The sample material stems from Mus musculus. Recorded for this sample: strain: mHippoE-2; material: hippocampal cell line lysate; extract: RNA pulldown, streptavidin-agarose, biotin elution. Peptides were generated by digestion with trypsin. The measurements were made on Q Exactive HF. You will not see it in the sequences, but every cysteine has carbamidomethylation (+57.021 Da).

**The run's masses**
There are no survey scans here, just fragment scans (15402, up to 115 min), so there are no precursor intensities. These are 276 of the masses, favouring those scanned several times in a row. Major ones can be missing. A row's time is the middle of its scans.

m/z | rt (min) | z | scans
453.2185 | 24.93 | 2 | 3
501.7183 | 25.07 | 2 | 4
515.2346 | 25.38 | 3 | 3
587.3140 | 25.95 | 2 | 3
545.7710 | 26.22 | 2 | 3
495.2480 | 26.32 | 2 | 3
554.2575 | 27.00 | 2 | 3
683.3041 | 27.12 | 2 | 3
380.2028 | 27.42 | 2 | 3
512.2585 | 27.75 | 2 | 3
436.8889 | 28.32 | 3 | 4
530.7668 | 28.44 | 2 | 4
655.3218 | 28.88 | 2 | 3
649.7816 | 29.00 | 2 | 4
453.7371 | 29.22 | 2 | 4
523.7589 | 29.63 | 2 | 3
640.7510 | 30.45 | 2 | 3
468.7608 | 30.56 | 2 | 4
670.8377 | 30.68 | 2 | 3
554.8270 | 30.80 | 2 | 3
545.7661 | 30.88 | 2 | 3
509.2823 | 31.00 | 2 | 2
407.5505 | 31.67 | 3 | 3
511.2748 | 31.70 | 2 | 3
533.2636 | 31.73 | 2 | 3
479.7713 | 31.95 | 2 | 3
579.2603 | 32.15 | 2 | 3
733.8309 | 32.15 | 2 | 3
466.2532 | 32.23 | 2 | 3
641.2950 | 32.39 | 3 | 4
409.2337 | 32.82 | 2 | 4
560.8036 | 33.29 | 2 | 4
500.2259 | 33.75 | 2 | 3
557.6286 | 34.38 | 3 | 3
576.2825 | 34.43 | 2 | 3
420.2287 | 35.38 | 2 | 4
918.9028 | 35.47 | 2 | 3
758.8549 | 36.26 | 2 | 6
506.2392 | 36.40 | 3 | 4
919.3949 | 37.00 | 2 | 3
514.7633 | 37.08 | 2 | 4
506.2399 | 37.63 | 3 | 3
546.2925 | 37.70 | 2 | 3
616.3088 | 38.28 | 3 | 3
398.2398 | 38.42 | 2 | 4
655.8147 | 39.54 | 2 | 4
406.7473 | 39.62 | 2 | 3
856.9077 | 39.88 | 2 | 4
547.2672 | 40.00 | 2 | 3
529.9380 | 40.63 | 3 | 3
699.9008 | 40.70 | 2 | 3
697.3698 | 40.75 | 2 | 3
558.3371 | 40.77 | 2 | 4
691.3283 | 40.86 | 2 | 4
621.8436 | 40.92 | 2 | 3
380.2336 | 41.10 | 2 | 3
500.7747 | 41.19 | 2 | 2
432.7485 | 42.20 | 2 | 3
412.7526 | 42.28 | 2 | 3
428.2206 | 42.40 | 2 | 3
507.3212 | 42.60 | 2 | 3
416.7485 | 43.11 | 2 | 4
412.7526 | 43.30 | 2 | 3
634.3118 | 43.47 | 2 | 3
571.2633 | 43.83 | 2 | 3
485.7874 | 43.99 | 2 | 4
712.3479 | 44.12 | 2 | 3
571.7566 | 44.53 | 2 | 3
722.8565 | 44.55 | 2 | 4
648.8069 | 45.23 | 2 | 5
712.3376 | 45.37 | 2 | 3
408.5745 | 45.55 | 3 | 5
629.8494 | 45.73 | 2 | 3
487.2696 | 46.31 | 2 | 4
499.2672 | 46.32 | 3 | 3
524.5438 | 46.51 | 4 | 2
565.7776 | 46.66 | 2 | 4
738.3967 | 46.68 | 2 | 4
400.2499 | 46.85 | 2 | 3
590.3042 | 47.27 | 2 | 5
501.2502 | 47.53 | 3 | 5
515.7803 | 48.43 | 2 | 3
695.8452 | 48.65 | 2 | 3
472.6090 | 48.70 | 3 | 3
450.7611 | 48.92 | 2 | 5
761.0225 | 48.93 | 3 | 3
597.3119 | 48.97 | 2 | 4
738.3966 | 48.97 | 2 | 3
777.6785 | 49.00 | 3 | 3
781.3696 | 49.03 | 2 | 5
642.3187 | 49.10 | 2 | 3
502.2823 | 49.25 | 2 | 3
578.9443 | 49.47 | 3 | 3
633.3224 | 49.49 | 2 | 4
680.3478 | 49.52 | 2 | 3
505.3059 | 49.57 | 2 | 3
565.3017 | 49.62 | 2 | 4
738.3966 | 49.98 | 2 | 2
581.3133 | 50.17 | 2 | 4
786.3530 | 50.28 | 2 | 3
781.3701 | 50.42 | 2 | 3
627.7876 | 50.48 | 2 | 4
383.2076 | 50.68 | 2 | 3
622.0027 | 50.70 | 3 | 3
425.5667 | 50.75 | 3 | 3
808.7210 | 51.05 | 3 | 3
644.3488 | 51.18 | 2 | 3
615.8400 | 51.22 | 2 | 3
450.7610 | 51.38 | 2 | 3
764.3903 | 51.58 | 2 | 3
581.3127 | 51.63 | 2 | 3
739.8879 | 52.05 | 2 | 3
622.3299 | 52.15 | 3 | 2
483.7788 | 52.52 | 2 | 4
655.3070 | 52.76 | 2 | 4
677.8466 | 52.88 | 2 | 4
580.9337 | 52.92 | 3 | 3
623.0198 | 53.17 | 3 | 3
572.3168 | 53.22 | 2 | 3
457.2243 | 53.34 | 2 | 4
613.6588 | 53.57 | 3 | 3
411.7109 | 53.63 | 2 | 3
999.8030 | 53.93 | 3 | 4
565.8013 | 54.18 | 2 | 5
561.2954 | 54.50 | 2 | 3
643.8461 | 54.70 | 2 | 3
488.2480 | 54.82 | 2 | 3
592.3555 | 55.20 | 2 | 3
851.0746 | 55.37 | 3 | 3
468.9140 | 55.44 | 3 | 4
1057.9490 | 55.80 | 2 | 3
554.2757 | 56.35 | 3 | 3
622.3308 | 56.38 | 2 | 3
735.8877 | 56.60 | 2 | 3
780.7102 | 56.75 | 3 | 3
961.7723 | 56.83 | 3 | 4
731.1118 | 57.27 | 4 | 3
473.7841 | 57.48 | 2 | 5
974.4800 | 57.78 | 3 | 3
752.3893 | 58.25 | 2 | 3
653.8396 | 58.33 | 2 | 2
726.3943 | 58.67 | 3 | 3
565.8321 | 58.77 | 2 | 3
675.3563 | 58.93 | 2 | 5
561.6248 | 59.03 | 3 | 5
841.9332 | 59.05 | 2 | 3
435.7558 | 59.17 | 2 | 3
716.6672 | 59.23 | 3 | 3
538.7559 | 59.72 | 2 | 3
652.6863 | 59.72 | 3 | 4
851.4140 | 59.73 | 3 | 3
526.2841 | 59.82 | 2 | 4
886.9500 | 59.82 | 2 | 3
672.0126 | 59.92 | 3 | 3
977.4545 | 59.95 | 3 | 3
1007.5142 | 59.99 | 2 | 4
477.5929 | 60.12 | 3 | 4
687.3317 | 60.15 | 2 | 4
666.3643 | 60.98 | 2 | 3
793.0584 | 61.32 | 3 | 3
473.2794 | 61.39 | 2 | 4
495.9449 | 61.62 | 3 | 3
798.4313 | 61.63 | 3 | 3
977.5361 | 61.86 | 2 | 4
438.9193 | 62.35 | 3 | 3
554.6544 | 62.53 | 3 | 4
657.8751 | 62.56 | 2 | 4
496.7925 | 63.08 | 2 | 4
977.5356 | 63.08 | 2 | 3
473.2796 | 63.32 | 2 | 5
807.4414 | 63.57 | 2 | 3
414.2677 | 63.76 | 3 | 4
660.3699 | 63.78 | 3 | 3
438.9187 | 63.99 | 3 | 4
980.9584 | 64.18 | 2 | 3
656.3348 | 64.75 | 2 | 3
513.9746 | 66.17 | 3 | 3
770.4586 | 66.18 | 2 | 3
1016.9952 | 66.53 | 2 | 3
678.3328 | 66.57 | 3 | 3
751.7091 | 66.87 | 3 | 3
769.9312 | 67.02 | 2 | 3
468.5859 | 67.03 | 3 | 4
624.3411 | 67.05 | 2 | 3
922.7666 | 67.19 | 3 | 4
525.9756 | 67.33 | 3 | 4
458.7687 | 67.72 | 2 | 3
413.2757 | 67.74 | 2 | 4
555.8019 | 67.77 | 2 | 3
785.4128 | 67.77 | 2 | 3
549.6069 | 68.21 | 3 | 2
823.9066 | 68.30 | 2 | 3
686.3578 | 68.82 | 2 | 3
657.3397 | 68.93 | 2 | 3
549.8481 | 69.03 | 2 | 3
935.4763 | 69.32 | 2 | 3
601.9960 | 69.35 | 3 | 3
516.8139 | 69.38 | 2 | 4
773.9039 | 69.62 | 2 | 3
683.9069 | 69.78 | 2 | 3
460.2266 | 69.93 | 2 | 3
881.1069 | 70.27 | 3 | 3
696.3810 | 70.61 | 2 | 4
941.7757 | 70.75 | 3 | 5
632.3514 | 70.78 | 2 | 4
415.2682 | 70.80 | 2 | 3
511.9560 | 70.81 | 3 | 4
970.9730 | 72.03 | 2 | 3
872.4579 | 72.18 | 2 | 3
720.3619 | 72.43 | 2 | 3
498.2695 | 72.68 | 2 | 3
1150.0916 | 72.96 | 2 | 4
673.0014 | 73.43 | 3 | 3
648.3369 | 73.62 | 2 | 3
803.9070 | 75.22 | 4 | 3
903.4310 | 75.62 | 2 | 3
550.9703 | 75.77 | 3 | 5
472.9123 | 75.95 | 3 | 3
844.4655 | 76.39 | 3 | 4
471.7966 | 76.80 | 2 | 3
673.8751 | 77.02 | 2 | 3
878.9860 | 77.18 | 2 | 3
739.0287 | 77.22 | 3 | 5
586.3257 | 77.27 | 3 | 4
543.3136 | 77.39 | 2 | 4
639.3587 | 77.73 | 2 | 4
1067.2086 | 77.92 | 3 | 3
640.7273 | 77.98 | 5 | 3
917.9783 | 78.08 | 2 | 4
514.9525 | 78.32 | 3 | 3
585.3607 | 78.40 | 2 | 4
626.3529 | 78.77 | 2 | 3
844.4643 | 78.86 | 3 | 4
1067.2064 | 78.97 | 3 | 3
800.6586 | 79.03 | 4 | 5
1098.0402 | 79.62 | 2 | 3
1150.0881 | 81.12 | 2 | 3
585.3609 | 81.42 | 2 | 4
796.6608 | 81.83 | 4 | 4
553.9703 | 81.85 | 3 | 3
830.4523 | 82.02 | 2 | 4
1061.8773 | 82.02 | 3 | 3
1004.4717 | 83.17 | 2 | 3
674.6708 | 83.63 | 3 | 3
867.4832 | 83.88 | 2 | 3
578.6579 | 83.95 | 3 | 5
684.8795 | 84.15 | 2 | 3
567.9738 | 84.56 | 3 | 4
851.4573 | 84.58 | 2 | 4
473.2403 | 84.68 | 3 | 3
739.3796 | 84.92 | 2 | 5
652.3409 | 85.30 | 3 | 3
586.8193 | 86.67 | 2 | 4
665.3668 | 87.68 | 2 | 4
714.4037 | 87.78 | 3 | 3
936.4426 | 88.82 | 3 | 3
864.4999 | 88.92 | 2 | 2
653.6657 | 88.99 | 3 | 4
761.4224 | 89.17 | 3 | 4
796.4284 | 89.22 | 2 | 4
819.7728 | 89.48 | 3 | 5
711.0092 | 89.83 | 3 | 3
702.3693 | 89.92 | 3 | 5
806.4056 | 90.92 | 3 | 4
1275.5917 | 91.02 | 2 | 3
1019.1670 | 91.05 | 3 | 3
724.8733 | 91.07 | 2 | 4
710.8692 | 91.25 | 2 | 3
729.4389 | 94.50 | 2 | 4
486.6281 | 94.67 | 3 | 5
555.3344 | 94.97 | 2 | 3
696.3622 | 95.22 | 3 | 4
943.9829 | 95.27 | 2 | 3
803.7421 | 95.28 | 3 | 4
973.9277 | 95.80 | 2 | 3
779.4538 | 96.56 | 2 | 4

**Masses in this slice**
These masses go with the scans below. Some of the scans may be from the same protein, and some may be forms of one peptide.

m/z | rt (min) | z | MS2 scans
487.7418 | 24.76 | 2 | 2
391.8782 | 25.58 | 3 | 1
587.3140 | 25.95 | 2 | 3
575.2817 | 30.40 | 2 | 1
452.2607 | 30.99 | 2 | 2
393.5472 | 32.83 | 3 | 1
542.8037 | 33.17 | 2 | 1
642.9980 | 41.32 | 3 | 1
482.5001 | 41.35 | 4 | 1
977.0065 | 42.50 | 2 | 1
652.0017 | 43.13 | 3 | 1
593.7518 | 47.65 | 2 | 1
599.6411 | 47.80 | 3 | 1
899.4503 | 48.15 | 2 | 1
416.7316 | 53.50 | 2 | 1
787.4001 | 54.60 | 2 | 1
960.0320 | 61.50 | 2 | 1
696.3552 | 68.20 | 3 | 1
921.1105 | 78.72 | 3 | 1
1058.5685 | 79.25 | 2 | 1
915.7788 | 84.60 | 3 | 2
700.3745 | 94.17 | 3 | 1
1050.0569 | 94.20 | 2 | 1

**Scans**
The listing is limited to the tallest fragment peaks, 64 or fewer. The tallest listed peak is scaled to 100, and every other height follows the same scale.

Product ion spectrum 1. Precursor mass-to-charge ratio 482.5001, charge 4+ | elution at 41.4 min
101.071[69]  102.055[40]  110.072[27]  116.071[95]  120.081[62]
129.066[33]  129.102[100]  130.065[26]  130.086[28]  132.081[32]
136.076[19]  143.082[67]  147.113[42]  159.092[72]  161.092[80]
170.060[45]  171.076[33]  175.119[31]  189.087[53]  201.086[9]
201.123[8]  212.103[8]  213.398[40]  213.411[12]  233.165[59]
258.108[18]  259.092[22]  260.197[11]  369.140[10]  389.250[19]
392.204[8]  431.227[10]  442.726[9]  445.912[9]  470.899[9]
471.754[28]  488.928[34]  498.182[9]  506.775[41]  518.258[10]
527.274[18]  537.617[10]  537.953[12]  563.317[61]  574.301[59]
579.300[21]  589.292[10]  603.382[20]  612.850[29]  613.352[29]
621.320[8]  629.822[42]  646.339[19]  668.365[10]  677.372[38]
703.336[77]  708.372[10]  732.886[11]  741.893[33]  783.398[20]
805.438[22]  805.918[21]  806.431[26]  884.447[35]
Rank 1: STQGAEEVLKTHEEQLK (0.99)
Peak identities: y1 at 147.113; y2 at 260.197; y5 at 646.339; y6 at 783.398; y6^2 at 392.204; y7 at 884.447; y7^2 at 442.726; y8^2 at 506.775; y9^2 at 563.317; y10^2 at 612.850; y11^2 at 677.372; y12^2 at 741.893; y14^2 at 805.918; y14^3 at 537.617; b2 at 189.087; b13^3 at 470.899; y1-H2O at 129.102; y1-NH3 at 130.086; y11-H2O^2 at 668.365; y12-H2O^2 at 732.886; b2-H2O at 171.076; a2 at 161.092; internal-GAE at 258.108; Q immonium at 101.071; E immonium at 102.055; H immonium at 110.072; y14^3 13C at 537.953; y10^2 13C at 613.352

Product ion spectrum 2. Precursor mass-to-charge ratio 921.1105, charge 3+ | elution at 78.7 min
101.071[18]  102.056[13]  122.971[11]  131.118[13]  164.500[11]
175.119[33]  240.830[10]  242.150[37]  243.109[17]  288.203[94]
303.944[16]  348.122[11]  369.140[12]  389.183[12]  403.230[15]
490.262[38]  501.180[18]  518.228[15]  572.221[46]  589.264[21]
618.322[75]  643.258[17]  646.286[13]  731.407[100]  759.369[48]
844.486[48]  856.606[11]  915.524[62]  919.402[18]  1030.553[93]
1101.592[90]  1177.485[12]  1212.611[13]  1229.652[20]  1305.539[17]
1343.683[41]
Rank 1: LQM[+15.9949]EAGLCEEQLNQADALLQSDIR (0.99)
Peak identities: y1 at 175.119; y2 at 288.203; y3 at 403.230; y4 at 490.262; y5 at 618.322; y6 at 731.407; y7 at 844.486; y8 at 915.524; y9 at 1030.553; y10 at 1101.592; y11 at 1229.652; y12 at 1343.683; b2 at 242.150; b3 at 389.183; b4 at 518.228; b5 at 589.264; b6 at 646.286; b7 at 759.369; b8 at 919.402; b10 at 1177.485; b11 at 1305.539; y11-NH3 at 1212.611; internal-NQ at 243.109; internal-M[+15.9949]EA at 348.122; Q immonium at 101.071; E immonium at 102.056

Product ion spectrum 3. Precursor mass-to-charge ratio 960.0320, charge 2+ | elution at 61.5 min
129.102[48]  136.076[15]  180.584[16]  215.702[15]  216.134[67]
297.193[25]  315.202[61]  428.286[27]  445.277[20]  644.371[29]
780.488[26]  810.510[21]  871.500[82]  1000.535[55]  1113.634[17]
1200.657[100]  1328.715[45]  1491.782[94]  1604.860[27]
Rank 1: SKVIYQSLEGAVQAGQLK (0.99)
Peak identities: y4 at 445.277; y6 at 644.371; y9 at 871.500; y10 at 1000.535; y11 at 1113.634; y12 at 1200.657; y13 at 1328.715; y14 at 1491.782; y15 at 1604.860; b2 at 216.134; b3 at 315.202; b4 at 428.286; y1-H2O at 129.102; b3-H2O at 297.193; Y immonium at 136.076

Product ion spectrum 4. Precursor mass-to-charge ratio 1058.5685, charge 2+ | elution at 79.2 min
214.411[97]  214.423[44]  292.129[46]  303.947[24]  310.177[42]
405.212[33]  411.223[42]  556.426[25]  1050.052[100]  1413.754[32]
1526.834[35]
Rank 1: QYINAIKDYELQLITYK (0.90)
Peak identities: y2 at 310.177; y3 at 411.223; y11 at 1413.754; y12 at 1526.834; b2 at 292.129; b3 at 405.212; precursor-NH3^2 at 1050.052

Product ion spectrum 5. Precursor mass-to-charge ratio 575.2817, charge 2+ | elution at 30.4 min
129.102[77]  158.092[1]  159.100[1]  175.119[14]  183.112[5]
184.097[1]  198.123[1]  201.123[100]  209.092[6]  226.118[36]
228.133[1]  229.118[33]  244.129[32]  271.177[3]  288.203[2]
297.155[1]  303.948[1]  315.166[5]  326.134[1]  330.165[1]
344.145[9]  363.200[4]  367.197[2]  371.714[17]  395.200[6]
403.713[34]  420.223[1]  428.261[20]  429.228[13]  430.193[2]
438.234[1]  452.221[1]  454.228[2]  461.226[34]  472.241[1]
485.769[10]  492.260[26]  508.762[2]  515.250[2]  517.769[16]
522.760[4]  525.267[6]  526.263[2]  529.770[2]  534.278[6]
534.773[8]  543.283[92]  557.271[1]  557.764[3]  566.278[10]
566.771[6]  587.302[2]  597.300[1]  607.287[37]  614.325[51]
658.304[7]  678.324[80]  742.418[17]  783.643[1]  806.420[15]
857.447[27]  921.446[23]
Rank 1: DLDKADGM[+15.9949]IR (0.99)
Peak identities: y1 at 175.119; y2 at 288.203; y4 at 492.260; y5 at 607.287; y6 at 678.324; y7 at 806.420; y7^2 at 403.713; y8 at 921.446; y8^2 at 461.226; y9^2 at 517.769; b2 at 229.118; b3 at 344.145; b4 at 472.241; b6 at 658.304; y1-NH3 at 158.092; y2-NH3 at 271.177; y4-CH4SO at 428.261; y6-CH4SO at 614.325; y7-CH4SO at 742.418; y7-CH4SO^2 at 371.714; y7-NH3^2 at 395.200; y8-CH4SO at 857.447; y8-CH4SO^2 at 429.228; y8-H2O^2 at 452.221; y9-CH4SO^2 at 485.769; y9-H2O^2 at 508.762; b3-H2O at 326.134; b4-H2O at 454.228; b5-H2O at 525.267; a2 at 201.123; precursor-CH4SO^2 at 543.283; precursor-H2O^2 at 566.278; precursor-NH3^2 at 566.771; internal-DK at 244.129; internal-DKA at 315.166; internal-DKAD at 430.193

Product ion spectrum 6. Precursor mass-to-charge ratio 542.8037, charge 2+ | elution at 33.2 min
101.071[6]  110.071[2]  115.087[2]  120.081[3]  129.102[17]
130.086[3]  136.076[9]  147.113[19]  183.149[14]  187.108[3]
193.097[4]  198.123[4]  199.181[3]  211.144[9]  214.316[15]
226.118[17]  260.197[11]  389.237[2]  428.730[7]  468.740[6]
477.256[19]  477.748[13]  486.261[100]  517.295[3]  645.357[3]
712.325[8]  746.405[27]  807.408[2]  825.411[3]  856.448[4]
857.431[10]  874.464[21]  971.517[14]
Rank 1: LPQTQQELK (0.99)
Peak identities: y1 at 147.113; y2 at 260.197; y3 at 389.237; y4 at 517.295; y5 at 645.357; y6 at 746.405; y7 at 874.464; y8 at 971.517; y8^2 at 486.261; b2 at 211.144; b7 at 825.411; y1-H2O at 129.102; y1-NH3 at 130.086; y7-H2O at 856.448; y7-NH3 at 857.431; y7-H2O^2 at 428.730; y8-H2O^2 at 477.256; y8-NH3^2 at 477.748; a2 at 183.149; internal-PQ-CO at 198.123; internal-PQ at 226.118; internal-PQTQQE at 712.325; Q immonium at 101.071

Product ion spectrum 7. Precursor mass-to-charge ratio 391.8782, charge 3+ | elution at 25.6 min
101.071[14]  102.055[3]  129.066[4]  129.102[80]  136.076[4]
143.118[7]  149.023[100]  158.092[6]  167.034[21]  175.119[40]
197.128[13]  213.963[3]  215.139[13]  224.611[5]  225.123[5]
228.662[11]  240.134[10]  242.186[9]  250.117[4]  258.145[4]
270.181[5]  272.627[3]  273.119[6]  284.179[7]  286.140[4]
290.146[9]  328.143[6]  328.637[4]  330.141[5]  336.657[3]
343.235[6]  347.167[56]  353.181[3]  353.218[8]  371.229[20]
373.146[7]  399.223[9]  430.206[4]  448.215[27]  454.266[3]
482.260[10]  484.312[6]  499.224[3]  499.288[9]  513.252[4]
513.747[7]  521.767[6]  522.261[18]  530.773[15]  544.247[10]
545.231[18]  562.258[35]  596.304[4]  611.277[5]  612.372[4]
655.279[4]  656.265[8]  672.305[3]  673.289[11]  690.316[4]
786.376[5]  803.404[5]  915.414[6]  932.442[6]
Rank 1: IKEIQNTGDR (0.99)
Peak identities: y1 at 175.119; y2 at 290.146; y3 at 347.167; y4 at 448.215; y4^2 at 224.611; y5 at 562.258; y6 at 690.316; y7 at 803.404; y8 at 932.442; y9^2 at 530.773; b2 at 242.186; b3 at 371.229; b4 at 484.312; b5 at 612.372; y1-NH3 at 158.092; y2-NH3 at 273.119; y3-NH3 at 330.141; y4-H2O at 430.206; y5-H2O at 544.247; y5-NH3 at 545.231; y5-H2O^2 at 272.627; y6-H2O at 672.305; y6-NH3 at 673.289; y6-H2O^2 at 336.657; y7-NH3 at 786.376; y8-NH3 at 915.414; y9-H2O^2 at 521.767; y9-NH3^2 at 522.261; b3-H2O at 353.218; a3 at 343.235; internal-KE-H2O at 240.134; internal-KE at 258.145; internal-KEIQ at 499.288; Q immonium at 101.071; E immonium at 102.055

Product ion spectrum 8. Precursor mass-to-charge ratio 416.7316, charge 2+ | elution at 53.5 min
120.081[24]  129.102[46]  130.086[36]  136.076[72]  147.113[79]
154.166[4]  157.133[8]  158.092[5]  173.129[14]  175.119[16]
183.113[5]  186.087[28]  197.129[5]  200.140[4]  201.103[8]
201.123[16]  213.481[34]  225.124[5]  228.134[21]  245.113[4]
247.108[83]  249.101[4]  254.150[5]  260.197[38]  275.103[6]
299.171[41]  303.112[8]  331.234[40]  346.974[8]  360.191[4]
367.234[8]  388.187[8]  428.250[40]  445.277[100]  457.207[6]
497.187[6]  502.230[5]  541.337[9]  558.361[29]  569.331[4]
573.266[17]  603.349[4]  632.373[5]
Rank 1: [-17.0265]-QYINAIK (0.99)
Peak identities: y1 at 147.113; y2 at 260.197; y3 at 331.234; y4 at 445.277; y5 at 558.361; b2 at 275.103; b3 at 388.187; b4 at 502.230; b5 at 573.266; y1-H2O at 129.102; y1-NH3 at 130.086; y4-NH3 at 428.250; y5-NH3 at 541.337; a2 at 247.108; a3 at 360.191; internal-NA-CO at 158.092; internal-NA at 186.087; internal-IN-CO at 200.140; internal-IN at 228.134; internal-INA at 299.171; Y immonium at 136.076

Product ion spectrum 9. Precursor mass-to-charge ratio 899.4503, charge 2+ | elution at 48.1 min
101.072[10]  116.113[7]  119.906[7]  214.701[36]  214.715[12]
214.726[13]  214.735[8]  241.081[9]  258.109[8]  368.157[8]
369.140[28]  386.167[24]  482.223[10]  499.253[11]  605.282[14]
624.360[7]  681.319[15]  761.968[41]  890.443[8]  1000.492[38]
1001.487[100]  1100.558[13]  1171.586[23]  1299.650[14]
Rank 1: QEQIQAVPIAN[+0.9840]CQAAR (0.85)
Peak identities: y5 at 605.282; y9 at 1001.487; y10 at 1100.558; y11 at 1171.586; y12 at 1299.650; b2 at 258.109; b3 at 386.167; b4 at 499.253; b2-NH3 at 241.081; b3-H2O at 368.157; b3-NH3 at 369.140; b4-NH3 at 482.223; b6-NH3 at 681.319; a1 at 101.072; precursor-H2O^2 at 890.443

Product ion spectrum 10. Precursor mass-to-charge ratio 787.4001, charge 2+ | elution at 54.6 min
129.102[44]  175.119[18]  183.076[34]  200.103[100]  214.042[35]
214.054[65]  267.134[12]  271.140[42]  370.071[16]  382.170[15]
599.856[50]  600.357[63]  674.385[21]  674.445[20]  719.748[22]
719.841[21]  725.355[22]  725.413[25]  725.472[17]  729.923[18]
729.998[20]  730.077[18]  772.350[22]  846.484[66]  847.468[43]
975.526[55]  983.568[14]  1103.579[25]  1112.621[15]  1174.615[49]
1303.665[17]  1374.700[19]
Rank 1: AQAEAQQPVFN[+0.9840]TLR (0.50); or AQAEAQQ[+0.9840]PVFNTLR (0.45)
Peak identities (best match): y1 at 175.119; y7 at 847.468; y8 at 975.526; y9 at 1103.579; y10 at 1174.615; y11 at 1303.665; y12 at 1374.700; b2 at 200.103; b3 at 271.140; b2-NH3 at 183.076; b4-H2O at 382.170

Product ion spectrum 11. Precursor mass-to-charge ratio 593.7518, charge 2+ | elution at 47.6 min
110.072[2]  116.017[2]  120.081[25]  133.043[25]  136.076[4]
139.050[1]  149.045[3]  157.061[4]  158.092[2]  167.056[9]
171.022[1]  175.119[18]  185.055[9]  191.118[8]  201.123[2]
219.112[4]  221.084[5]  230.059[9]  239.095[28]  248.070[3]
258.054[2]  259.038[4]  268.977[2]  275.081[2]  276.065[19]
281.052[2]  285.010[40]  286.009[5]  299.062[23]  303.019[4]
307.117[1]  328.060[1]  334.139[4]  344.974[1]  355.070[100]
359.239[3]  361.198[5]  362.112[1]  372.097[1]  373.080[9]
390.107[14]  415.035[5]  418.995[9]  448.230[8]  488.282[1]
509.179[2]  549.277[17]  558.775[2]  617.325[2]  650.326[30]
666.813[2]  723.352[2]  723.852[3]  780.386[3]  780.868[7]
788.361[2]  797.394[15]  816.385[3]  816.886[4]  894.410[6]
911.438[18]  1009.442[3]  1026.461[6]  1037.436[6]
Rank 1: CDNFTTSWR (0.99)
Peak identities: y1 at 175.119; y2 at 361.198; y3 at 448.230; y4 at 549.277; y5 at 650.326; y6 at 797.394; y7 at 911.438; y8 at 1026.461; b2 at 276.065; b3 at 390.107; y1-NH3 at 158.092; y7-NH3 at 894.410; y8-NH3 at 1009.442; b2-H2O at 258.054; b3-H2O at 372.097; b3-NH3 at 373.080; a1 at 133.043; a2 at 248.070; a3 at 362.112; F immonium at 120.081

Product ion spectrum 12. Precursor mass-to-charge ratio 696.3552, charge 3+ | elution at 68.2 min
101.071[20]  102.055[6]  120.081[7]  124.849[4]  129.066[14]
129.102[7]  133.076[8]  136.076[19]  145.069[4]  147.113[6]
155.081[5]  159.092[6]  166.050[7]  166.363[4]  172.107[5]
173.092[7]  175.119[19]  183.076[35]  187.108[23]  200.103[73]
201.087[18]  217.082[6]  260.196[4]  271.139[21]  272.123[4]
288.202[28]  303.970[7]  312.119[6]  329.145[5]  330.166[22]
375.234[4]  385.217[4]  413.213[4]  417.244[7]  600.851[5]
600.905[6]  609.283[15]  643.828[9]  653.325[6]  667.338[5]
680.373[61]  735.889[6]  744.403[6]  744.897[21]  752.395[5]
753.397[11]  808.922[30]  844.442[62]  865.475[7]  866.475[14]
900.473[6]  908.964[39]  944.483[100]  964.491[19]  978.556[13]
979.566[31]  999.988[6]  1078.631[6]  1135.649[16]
Rank 1: AQAEAQQ[+0.9840]PVFNTLRDELR (0.55); or AQAEAQ[+0.9840]QPVFNTLRDELR (0.40)
Peak identities (best match): y1 at 175.119; y2 at 288.202; y3 at 417.244; y11^2 at 680.373; y12^2 at 744.897; y13^2 at 808.922; y14^2 at 844.442; y15^2 at 908.964; y16^2 at 944.483; b2 at 200.103; b3 at 271.139; y12-H2O^2 at 735.889; y17-NH3^2 at 999.988; b2-NH3 at 183.076; a2 at 172.107; internal-AE-CO at 173.092; internal-AE at 201.087; internal-AEA at 272.123; internal-QAE at 329.145; internal-LRD at 385.217; Q immonium at 101.071; E immonium at 102.055; F immonium at 120.081

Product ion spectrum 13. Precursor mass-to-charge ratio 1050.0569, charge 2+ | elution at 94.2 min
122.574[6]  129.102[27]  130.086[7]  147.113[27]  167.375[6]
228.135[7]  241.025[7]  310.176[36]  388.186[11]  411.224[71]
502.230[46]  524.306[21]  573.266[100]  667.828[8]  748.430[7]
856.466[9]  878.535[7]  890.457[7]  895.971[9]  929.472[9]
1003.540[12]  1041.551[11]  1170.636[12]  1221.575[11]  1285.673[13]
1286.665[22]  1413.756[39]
Relative to scan 4, the neutral mass is about 17.02 Da lighter. Shared peaks include that scan's y2, y3 and y11. Shifted by that mass: scan 4's b3 to 388.186.
Rank 1: [-17.0265]-QYINAIKDYELQLITYK (0.99)
Peak identities: y1 at 147.113; y2 at 310.176; y3 at 411.224; y4 at 524.306; y7 at 878.535; y9 at 1170.636; y10 at 1285.673; y11 at 1413.756; y14^2 at 856.466; b3 at 388.186; b4 at 502.230; b5 at 573.266; b8 at 929.472; b10 at 1221.575; b11^2 at 667.828; y1-H2O at 129.102; y1-NH3 at 130.086; y6-NH3 at 748.430; precursor-NH3^2 at 1041.551; internal-IN at 228.135

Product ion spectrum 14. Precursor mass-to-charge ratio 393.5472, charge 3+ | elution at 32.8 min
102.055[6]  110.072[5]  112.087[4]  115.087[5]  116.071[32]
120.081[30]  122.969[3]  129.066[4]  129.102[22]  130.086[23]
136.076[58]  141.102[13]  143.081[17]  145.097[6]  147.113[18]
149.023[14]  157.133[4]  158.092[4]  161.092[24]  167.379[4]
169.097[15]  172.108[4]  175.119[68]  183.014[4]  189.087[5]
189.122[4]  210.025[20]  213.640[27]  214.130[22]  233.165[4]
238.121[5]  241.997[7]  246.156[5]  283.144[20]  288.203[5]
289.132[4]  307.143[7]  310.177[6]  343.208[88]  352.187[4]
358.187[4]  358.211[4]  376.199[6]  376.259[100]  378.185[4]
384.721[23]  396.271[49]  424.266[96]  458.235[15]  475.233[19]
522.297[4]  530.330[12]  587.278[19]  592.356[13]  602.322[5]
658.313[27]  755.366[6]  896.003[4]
Rank 1: RGPLPAEDPAR (0.99)
Peak identities: y1 at 175.119; y2 at 246.156; y3 at 343.208; y3^2 at 172.108; y4 at 458.235; y5 at 587.278; y6 at 658.313; y7 at 755.366; y7^2 at 378.185; b2 at 214.130; b4 at 424.266; b6 at 592.356; y1-NH3 at 158.092; a4 at 396.271; E immonium at 102.055; R-NH3 immonium at 112.087

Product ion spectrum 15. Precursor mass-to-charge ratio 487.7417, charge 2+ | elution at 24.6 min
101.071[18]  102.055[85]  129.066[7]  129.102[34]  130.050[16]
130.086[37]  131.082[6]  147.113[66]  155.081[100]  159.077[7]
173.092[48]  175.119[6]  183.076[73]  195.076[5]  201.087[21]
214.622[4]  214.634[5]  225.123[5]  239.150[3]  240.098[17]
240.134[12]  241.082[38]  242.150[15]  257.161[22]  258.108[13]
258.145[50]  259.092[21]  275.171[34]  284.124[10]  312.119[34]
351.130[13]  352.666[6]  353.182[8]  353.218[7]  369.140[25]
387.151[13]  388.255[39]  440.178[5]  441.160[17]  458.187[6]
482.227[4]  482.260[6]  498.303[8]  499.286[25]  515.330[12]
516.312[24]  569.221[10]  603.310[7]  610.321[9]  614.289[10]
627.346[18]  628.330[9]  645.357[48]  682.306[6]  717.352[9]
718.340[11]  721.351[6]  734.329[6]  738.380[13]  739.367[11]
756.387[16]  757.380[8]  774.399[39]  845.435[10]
Rank 1: EAEEQLQK (0.99)
Peak identities: y1 at 147.113; y2 at 275.171; y3 at 388.255; y4 at 516.312; y5 at 645.357; y6 at 774.399; y7 at 845.435; b2 at 201.087; y1-H2O at 129.102; y1-NH3 at 130.086; y2-H2O at 257.161; y2-NH3 at 258.145; y4-H2O at 498.303; y4-NH3 at 499.286; y5-H2O at 627.346; y5-NH3 at 628.330; y6-H2O at 756.387; y6-NH3 at 757.380; b2-H2O at 183.076; b3-H2O at 312.119; b4-H2O at 441.160; b5-H2O at 569.221; b6-H2O at 682.306; a1 at 102.055; a2 at 173.092; internal-EQ-H2O at 240.098; internal-EE-H2O at 241.082; internal-QL at 242.150; internal-EQ at 258.108; internal-EE at 259.092; internal-EEQ-H2O at 369.140; internal-EEQ at 387.151; internal-AEEQ at 458.187; Q immonium at 101.071

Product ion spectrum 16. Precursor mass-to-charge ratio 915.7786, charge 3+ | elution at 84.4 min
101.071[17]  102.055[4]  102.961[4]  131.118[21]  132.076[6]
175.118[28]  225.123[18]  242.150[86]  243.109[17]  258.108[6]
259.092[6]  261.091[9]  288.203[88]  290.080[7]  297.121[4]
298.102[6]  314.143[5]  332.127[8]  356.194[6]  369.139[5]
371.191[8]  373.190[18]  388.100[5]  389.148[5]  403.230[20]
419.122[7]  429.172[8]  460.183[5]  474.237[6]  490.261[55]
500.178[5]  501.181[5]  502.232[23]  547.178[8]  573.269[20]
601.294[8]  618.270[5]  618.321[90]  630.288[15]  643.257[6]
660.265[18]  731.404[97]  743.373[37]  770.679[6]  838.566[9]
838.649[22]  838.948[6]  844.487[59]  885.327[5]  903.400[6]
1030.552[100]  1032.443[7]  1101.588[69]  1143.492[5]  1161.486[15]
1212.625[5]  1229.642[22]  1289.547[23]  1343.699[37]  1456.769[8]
Compared with scan 2, the neutral mass is about 16.00 Da lighter. Recurring here: scan 2's y4, y5, y6, y7, y9, y10, y11 and y12. Shifted by that mass: scan 2's b3 to 373.190, b4 to 502.232, b5 to 573.269, b6 to 630.288, b7 to 743.373.
Rank 1: LQMEAGLCEEQLNQADALLQSDIR (0.99)
Peak identities: y1 at 175.118; y2 at 288.203; y3 at 403.230; y4 at 490.261; y5 at 618.321; y6 at 731.404; y7 at 844.487; y9 at 1030.552; y10 at 1101.588; y11 at 1229.642; y12 at 1343.699; y13 at 1456.769; b2 at 242.150; b3 at 373.190; b4 at 502.232; b5 at 573.269; b6 at 630.288; b7 at 743.373; b8 at 903.400; b9 at 1032.443; b10 at 1161.486; b11 at 1289.547; y5-NH3 at 601.294; y11-NH3 at 1212.625; b2-NH3 at 225.123; a4 at 474.237; internal-NQ at 243.109; internal-EQ at 258.108; internal-EE at 259.092; internal-ME at 261.091; internal-CE at 290.080; internal-NQA at 314.143; internal-MEA at 332.127; internal-QLN at 356.194; internal-EQL at 371.191; internal-QME at 389.148; internal-CEE at 419.122; internal-NQAD at 429.172; internal-QMEA at 460.183; internal-CEEQ at 547.178; Q immonium at 101.071; E immonium at 102.055

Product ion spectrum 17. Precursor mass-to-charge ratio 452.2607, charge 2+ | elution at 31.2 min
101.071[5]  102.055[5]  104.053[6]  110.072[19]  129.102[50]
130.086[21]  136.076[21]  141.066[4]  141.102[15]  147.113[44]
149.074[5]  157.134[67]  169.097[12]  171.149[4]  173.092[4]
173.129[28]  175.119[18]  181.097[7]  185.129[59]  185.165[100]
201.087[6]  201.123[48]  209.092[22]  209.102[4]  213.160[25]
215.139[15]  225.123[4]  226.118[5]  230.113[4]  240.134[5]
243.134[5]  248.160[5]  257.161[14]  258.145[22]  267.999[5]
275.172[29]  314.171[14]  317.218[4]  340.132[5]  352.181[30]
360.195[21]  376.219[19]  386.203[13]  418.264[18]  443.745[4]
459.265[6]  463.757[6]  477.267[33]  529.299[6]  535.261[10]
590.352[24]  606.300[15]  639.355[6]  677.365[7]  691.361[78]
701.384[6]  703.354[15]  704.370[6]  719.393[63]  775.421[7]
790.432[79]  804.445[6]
Rank 1: IAEITTQK (0.99)
Peak identities: y1 at 147.113; y2 at 275.172; y3 at 376.219; y4 at 477.267; y5 at 590.352; y6 at 719.393; y7 at 790.432; b2 at 185.129; b3 at 314.171; y1-H2O at 129.102; y1-NH3 at 130.086; y2-H2O at 257.161; y2-NH3 at 258.145; y6-H2O at 701.384; a2 at 157.134; precursor-NH3^2 at 443.745; internal-AE-CO at 173.092; internal-AE at 201.087; internal-IT at 215.139; internal-EI-H2O at 225.123; internal-TQ at 230.113; internal-EI at 243.134; Q immonium at 101.071; E immonium at 102.055

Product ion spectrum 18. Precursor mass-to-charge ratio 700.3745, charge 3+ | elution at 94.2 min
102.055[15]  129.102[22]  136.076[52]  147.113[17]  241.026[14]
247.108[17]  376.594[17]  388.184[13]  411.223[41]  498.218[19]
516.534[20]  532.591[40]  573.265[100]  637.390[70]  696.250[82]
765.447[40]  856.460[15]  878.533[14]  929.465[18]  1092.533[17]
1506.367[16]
The same neutral mass as scan 13, at another charge and at about the same time. Recurring here: scan 13's b3, b5, b8, y1, y3, y7 and y14^2.
Rank 1: [-17.0265]-QYINAIKDYELQLITYK (0.99)
Peak identities: y1 at 147.113; y3 at 411.223; y5 at 637.390; y6 at 765.447; y7 at 878.533; y14^2 at 856.460; b3 at 388.184; b5 at 573.265; b8 at 929.465; b9 at 1092.533; y1-H2O at 129.102; a2 at 247.108; E immonium at 102.055; Y immonium at 136.076

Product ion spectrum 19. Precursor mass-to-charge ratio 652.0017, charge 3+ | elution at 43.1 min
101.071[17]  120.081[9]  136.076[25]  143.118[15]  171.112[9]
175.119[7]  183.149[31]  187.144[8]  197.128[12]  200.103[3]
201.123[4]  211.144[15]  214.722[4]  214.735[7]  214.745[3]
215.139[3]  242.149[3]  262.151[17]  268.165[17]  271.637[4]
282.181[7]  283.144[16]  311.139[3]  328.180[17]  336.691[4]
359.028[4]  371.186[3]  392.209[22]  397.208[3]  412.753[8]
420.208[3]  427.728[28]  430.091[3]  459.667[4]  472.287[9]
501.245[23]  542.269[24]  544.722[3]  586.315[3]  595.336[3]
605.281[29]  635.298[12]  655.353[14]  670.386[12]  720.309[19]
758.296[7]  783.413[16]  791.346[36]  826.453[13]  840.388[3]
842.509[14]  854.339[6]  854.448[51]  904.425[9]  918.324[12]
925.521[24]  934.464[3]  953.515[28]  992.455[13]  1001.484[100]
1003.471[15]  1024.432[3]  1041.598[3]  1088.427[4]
Against scan 9, this peptide measures about 156.10 Da heavier. Shared peaks include that scan's y5 and y9. Moved by the same mass: scan 9's b3 to 542.269 (b4 here), b4 to 655.353 (b5 here).
Rank 1: RQEQIQAVPIAN[+0.9840]CQAAR (0.98)
Peak identities: y1 at 175.119; y5 at 605.281; y6 at 720.309; y7 at 791.346; y8 at 904.425; y9 at 1001.484; y9^2 at 501.245; b4 at 542.269; b4^2 at 271.637; b5 at 655.353; b5^2 at 328.180; b6 at 783.413; b6^2 at 392.209; b7 at 854.448; b7^2 at 427.728; b8 at 953.515; a7 at 826.453; a8 at 925.521; internal-AV-CO at 143.118; internal-AV at 171.112; internal-PI-CO at 183.149; internal-VP at 197.128; internal-QA at 200.103; internal-PI at 211.144; internal-QI at 242.149; internal-AVP at 268.165; internal-PIA at 282.181; internal-PIAN[+0.9840] at 397.208; Q immonium at 101.071

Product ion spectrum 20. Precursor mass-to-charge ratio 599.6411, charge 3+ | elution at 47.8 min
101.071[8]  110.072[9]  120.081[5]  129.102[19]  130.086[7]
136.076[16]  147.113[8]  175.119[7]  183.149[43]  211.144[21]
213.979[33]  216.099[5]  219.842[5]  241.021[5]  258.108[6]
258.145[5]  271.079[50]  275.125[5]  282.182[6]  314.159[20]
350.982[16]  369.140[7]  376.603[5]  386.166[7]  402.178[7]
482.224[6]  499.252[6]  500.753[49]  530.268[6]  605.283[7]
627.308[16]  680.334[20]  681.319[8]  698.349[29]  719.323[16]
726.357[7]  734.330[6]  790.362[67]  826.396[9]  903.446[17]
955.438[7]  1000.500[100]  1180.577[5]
Against scan 9, the neutral mass is about 0.98 Da lighter. Recurring here: that scan's b2, b3, b4 and y5. Shifted by that mass: scan 9's y9 to 1000.500.
Rank 1: QEQIQAVPIANCQAAR (0.99)
Peak identities: y1 at 175.119; y5 at 605.283; y6 at 719.323; y7 at 790.362; y8 at 903.446; y9 at 1000.500; y9^2 at 500.753; b2 at 258.108; b3 at 386.166; b4 at 499.252; b5 at 627.308; b6 at 698.349; b3-NH3 at 369.140; b4-NH3 at 482.224; b6-H2O at 680.334; b6-NH3 at 681.319; a1 at 101.071; internal-PI-CO at 183.149; internal-PI at 211.144; internal-PIA at 282.182

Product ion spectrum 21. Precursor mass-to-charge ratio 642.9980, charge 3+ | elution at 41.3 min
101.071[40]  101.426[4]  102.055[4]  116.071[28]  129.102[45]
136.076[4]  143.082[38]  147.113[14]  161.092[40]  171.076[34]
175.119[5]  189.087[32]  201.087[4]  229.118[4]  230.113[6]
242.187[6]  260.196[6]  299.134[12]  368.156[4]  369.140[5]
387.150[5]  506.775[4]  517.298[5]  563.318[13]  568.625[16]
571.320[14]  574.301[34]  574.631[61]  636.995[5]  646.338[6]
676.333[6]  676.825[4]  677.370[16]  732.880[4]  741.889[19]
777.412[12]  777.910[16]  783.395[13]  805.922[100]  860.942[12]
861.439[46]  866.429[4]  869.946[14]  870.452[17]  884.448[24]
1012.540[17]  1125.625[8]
Same neutral mass as scan 1, at another charge and at about the same time. The peaks in common include scan 1's y5, y6, y7, y8^2, y9^2, y11^2, y12^2 and y14^2.
Rank 1: STQGAEEVLKTHEEQLK (0.99)
Peak identities: y1 at 147.113; y2 at 260.196; y4 at 517.298; y5 at 646.338; y6 at 783.395; y7 at 884.448; y8 at 1012.540; y8^2 at 506.775; y9 at 1125.625; y9^2 at 563.318; y11^2 at 677.370; y12^2 at 741.889; y13^2 at 777.412; y14^2 at 805.922; y15^2 at 869.946; b2 at 189.087; y1-H2O at 129.102; y2-H2O at 242.187; y7-H2O at 866.429; y12-H2O^2 at 732.880; y15-H2O^2 at 860.942; y15-NH3^2 at 861.439; b2-H2O at 171.076; b3-H2O at 299.134; a2 at 161.092; precursor-H2O^3 at 636.995; internal-AE at 201.087; internal-EV at 229.118; internal-TQ at 230.113; internal-THE at 368.156; internal-EEQ-H2O at 369.140; internal-EEQ at 387.150; Q immonium at 101.071; E immonium at 102.055; y13^2 13C at 777.910; y15^2 13C at 870.452

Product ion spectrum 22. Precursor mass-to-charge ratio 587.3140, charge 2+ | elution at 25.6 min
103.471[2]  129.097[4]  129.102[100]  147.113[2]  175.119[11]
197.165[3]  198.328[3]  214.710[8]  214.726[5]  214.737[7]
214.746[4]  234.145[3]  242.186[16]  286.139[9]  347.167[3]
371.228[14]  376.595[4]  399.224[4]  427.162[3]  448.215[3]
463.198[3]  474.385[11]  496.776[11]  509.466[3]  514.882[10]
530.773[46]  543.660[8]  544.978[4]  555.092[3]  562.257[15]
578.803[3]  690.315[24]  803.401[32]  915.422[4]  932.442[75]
Same neutral mass as scan 7, in a different charge state and at about the same time. The peaks in common include that scan's y1, y3, y4, y5, y6, y7, y8 and y9^2.
Rank 1: IKEIQNTGDR (0.99)
Peak identities: y1 at 175.119; y3 at 347.167; y4 at 448.215; y5 at 562.257; y6 at 690.315; y7 at 803.401; y8 at 932.442; y9^2 at 530.773; b2 at 242.186; b3 at 371.228; y8-NH3 at 915.422; precursor-NH3^2 at 578.803

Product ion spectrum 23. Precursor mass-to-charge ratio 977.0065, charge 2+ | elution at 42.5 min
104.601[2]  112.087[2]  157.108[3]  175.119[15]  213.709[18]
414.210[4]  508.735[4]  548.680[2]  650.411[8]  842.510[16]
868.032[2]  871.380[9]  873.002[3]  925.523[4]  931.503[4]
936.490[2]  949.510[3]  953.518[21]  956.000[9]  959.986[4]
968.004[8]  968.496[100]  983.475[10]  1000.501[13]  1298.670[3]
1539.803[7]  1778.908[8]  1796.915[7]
Compared with scan 19, the neutral mass is about 0.98 Da lighter. The peaks in common include scan 19's b8 and y1. Moved by the same mass: that scan's y9 to 1000.501.
Rank 1: RQEQIQAVPIANCQAAR (0.90)
Peak identities: y1 at 175.119; y9 at 1000.501; y12 at 1298.670; y14 at 1539.803; y16 at 1796.915; b3 at 414.210; b8 at 953.518; b16 at 1778.908; y1-H2O at 157.108; y9-NH3 at 983.475; b8-NH3 at 936.490; a8 at 925.523; precursor-H2O^2 at 968.004; precursor-NH3^2 at 968.496; R-NH3 immonium at 112.087

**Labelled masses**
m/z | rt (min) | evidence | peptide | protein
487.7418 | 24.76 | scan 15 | EAEEQLQK | Plec
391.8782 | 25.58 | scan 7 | IKEIQNTGDR | Plec
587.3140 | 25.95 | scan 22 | IKEIQNTGDR | Plec
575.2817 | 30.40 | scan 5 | DLDKADGM[+15.9949]IR | Plec
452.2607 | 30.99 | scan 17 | IAEITTQK | Smc4
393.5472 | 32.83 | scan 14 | RGPLPAEDPAR | Plec
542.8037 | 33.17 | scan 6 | LPQTQQELK | Smc4
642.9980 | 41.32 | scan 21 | STQGAEEVLKTHEEQLK | Plec
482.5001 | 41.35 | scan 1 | STQGAEEVLKTHEEQLK | Plec
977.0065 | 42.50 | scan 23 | RQEQIQAVPIANCQAAR | Plec
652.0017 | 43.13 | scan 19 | RQEQIQAVPIAN[+0.9840]CQAAR | Plec
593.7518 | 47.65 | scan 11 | CDNFTTSWR | Plec
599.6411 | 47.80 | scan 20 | QEQIQAVPIANCQAAR | Plec
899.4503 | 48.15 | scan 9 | QEQIQAVPIAN[+0.9840]CQAAR | Plec
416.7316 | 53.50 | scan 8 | [-17.0265]-QYINAIK | Plec
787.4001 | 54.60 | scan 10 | AQAEAQQPVFN[+0.9840]TLR (site uncertain) | Plec
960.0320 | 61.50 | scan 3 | SKVIYQSLEGAVQAGQLK | Plec
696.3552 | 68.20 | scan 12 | AQAEAQQ[+0.9840]PVFNTLRDELR (site uncertain) | Plec
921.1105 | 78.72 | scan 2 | LQM[+15.9949]EAGLCEEQLNQADALLQSDIR | Plec
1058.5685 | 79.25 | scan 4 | QYINAIKDYELQLITYK | Plec
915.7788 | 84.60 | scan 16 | LQMEAGLCEEQLNQADALLQSDIR | Plec
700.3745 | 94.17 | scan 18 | [-17.0265]-QYINAIKDYELQLITYK | Plec
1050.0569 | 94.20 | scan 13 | [-17.0265]-QYINAIKDYELQLITYK | Plec

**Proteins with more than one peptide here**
- Scans 1, 2, 3, 4, 5, 7, 8, 9, 10, 11, 12, 13, 14, 15, 16, 18, 19, 20, 21, 22 and 23: 14 peptides of Plectin (Plec, Q9QXS1). These scans cover residues 130-140, 328-336, 487-504, 549-572, 589-598, 817-826, 878-885, 1242-1258, 1282-1299, 1374-1390 and 1419-1435 of its 4691 residues.
- Scans 6 and 17: 2 peptides of Structural maintenance of chromosomes protein 4 (Smc4, Q8CG47). These scans cover residues 332-339 and 546-554 of its 1286 residues.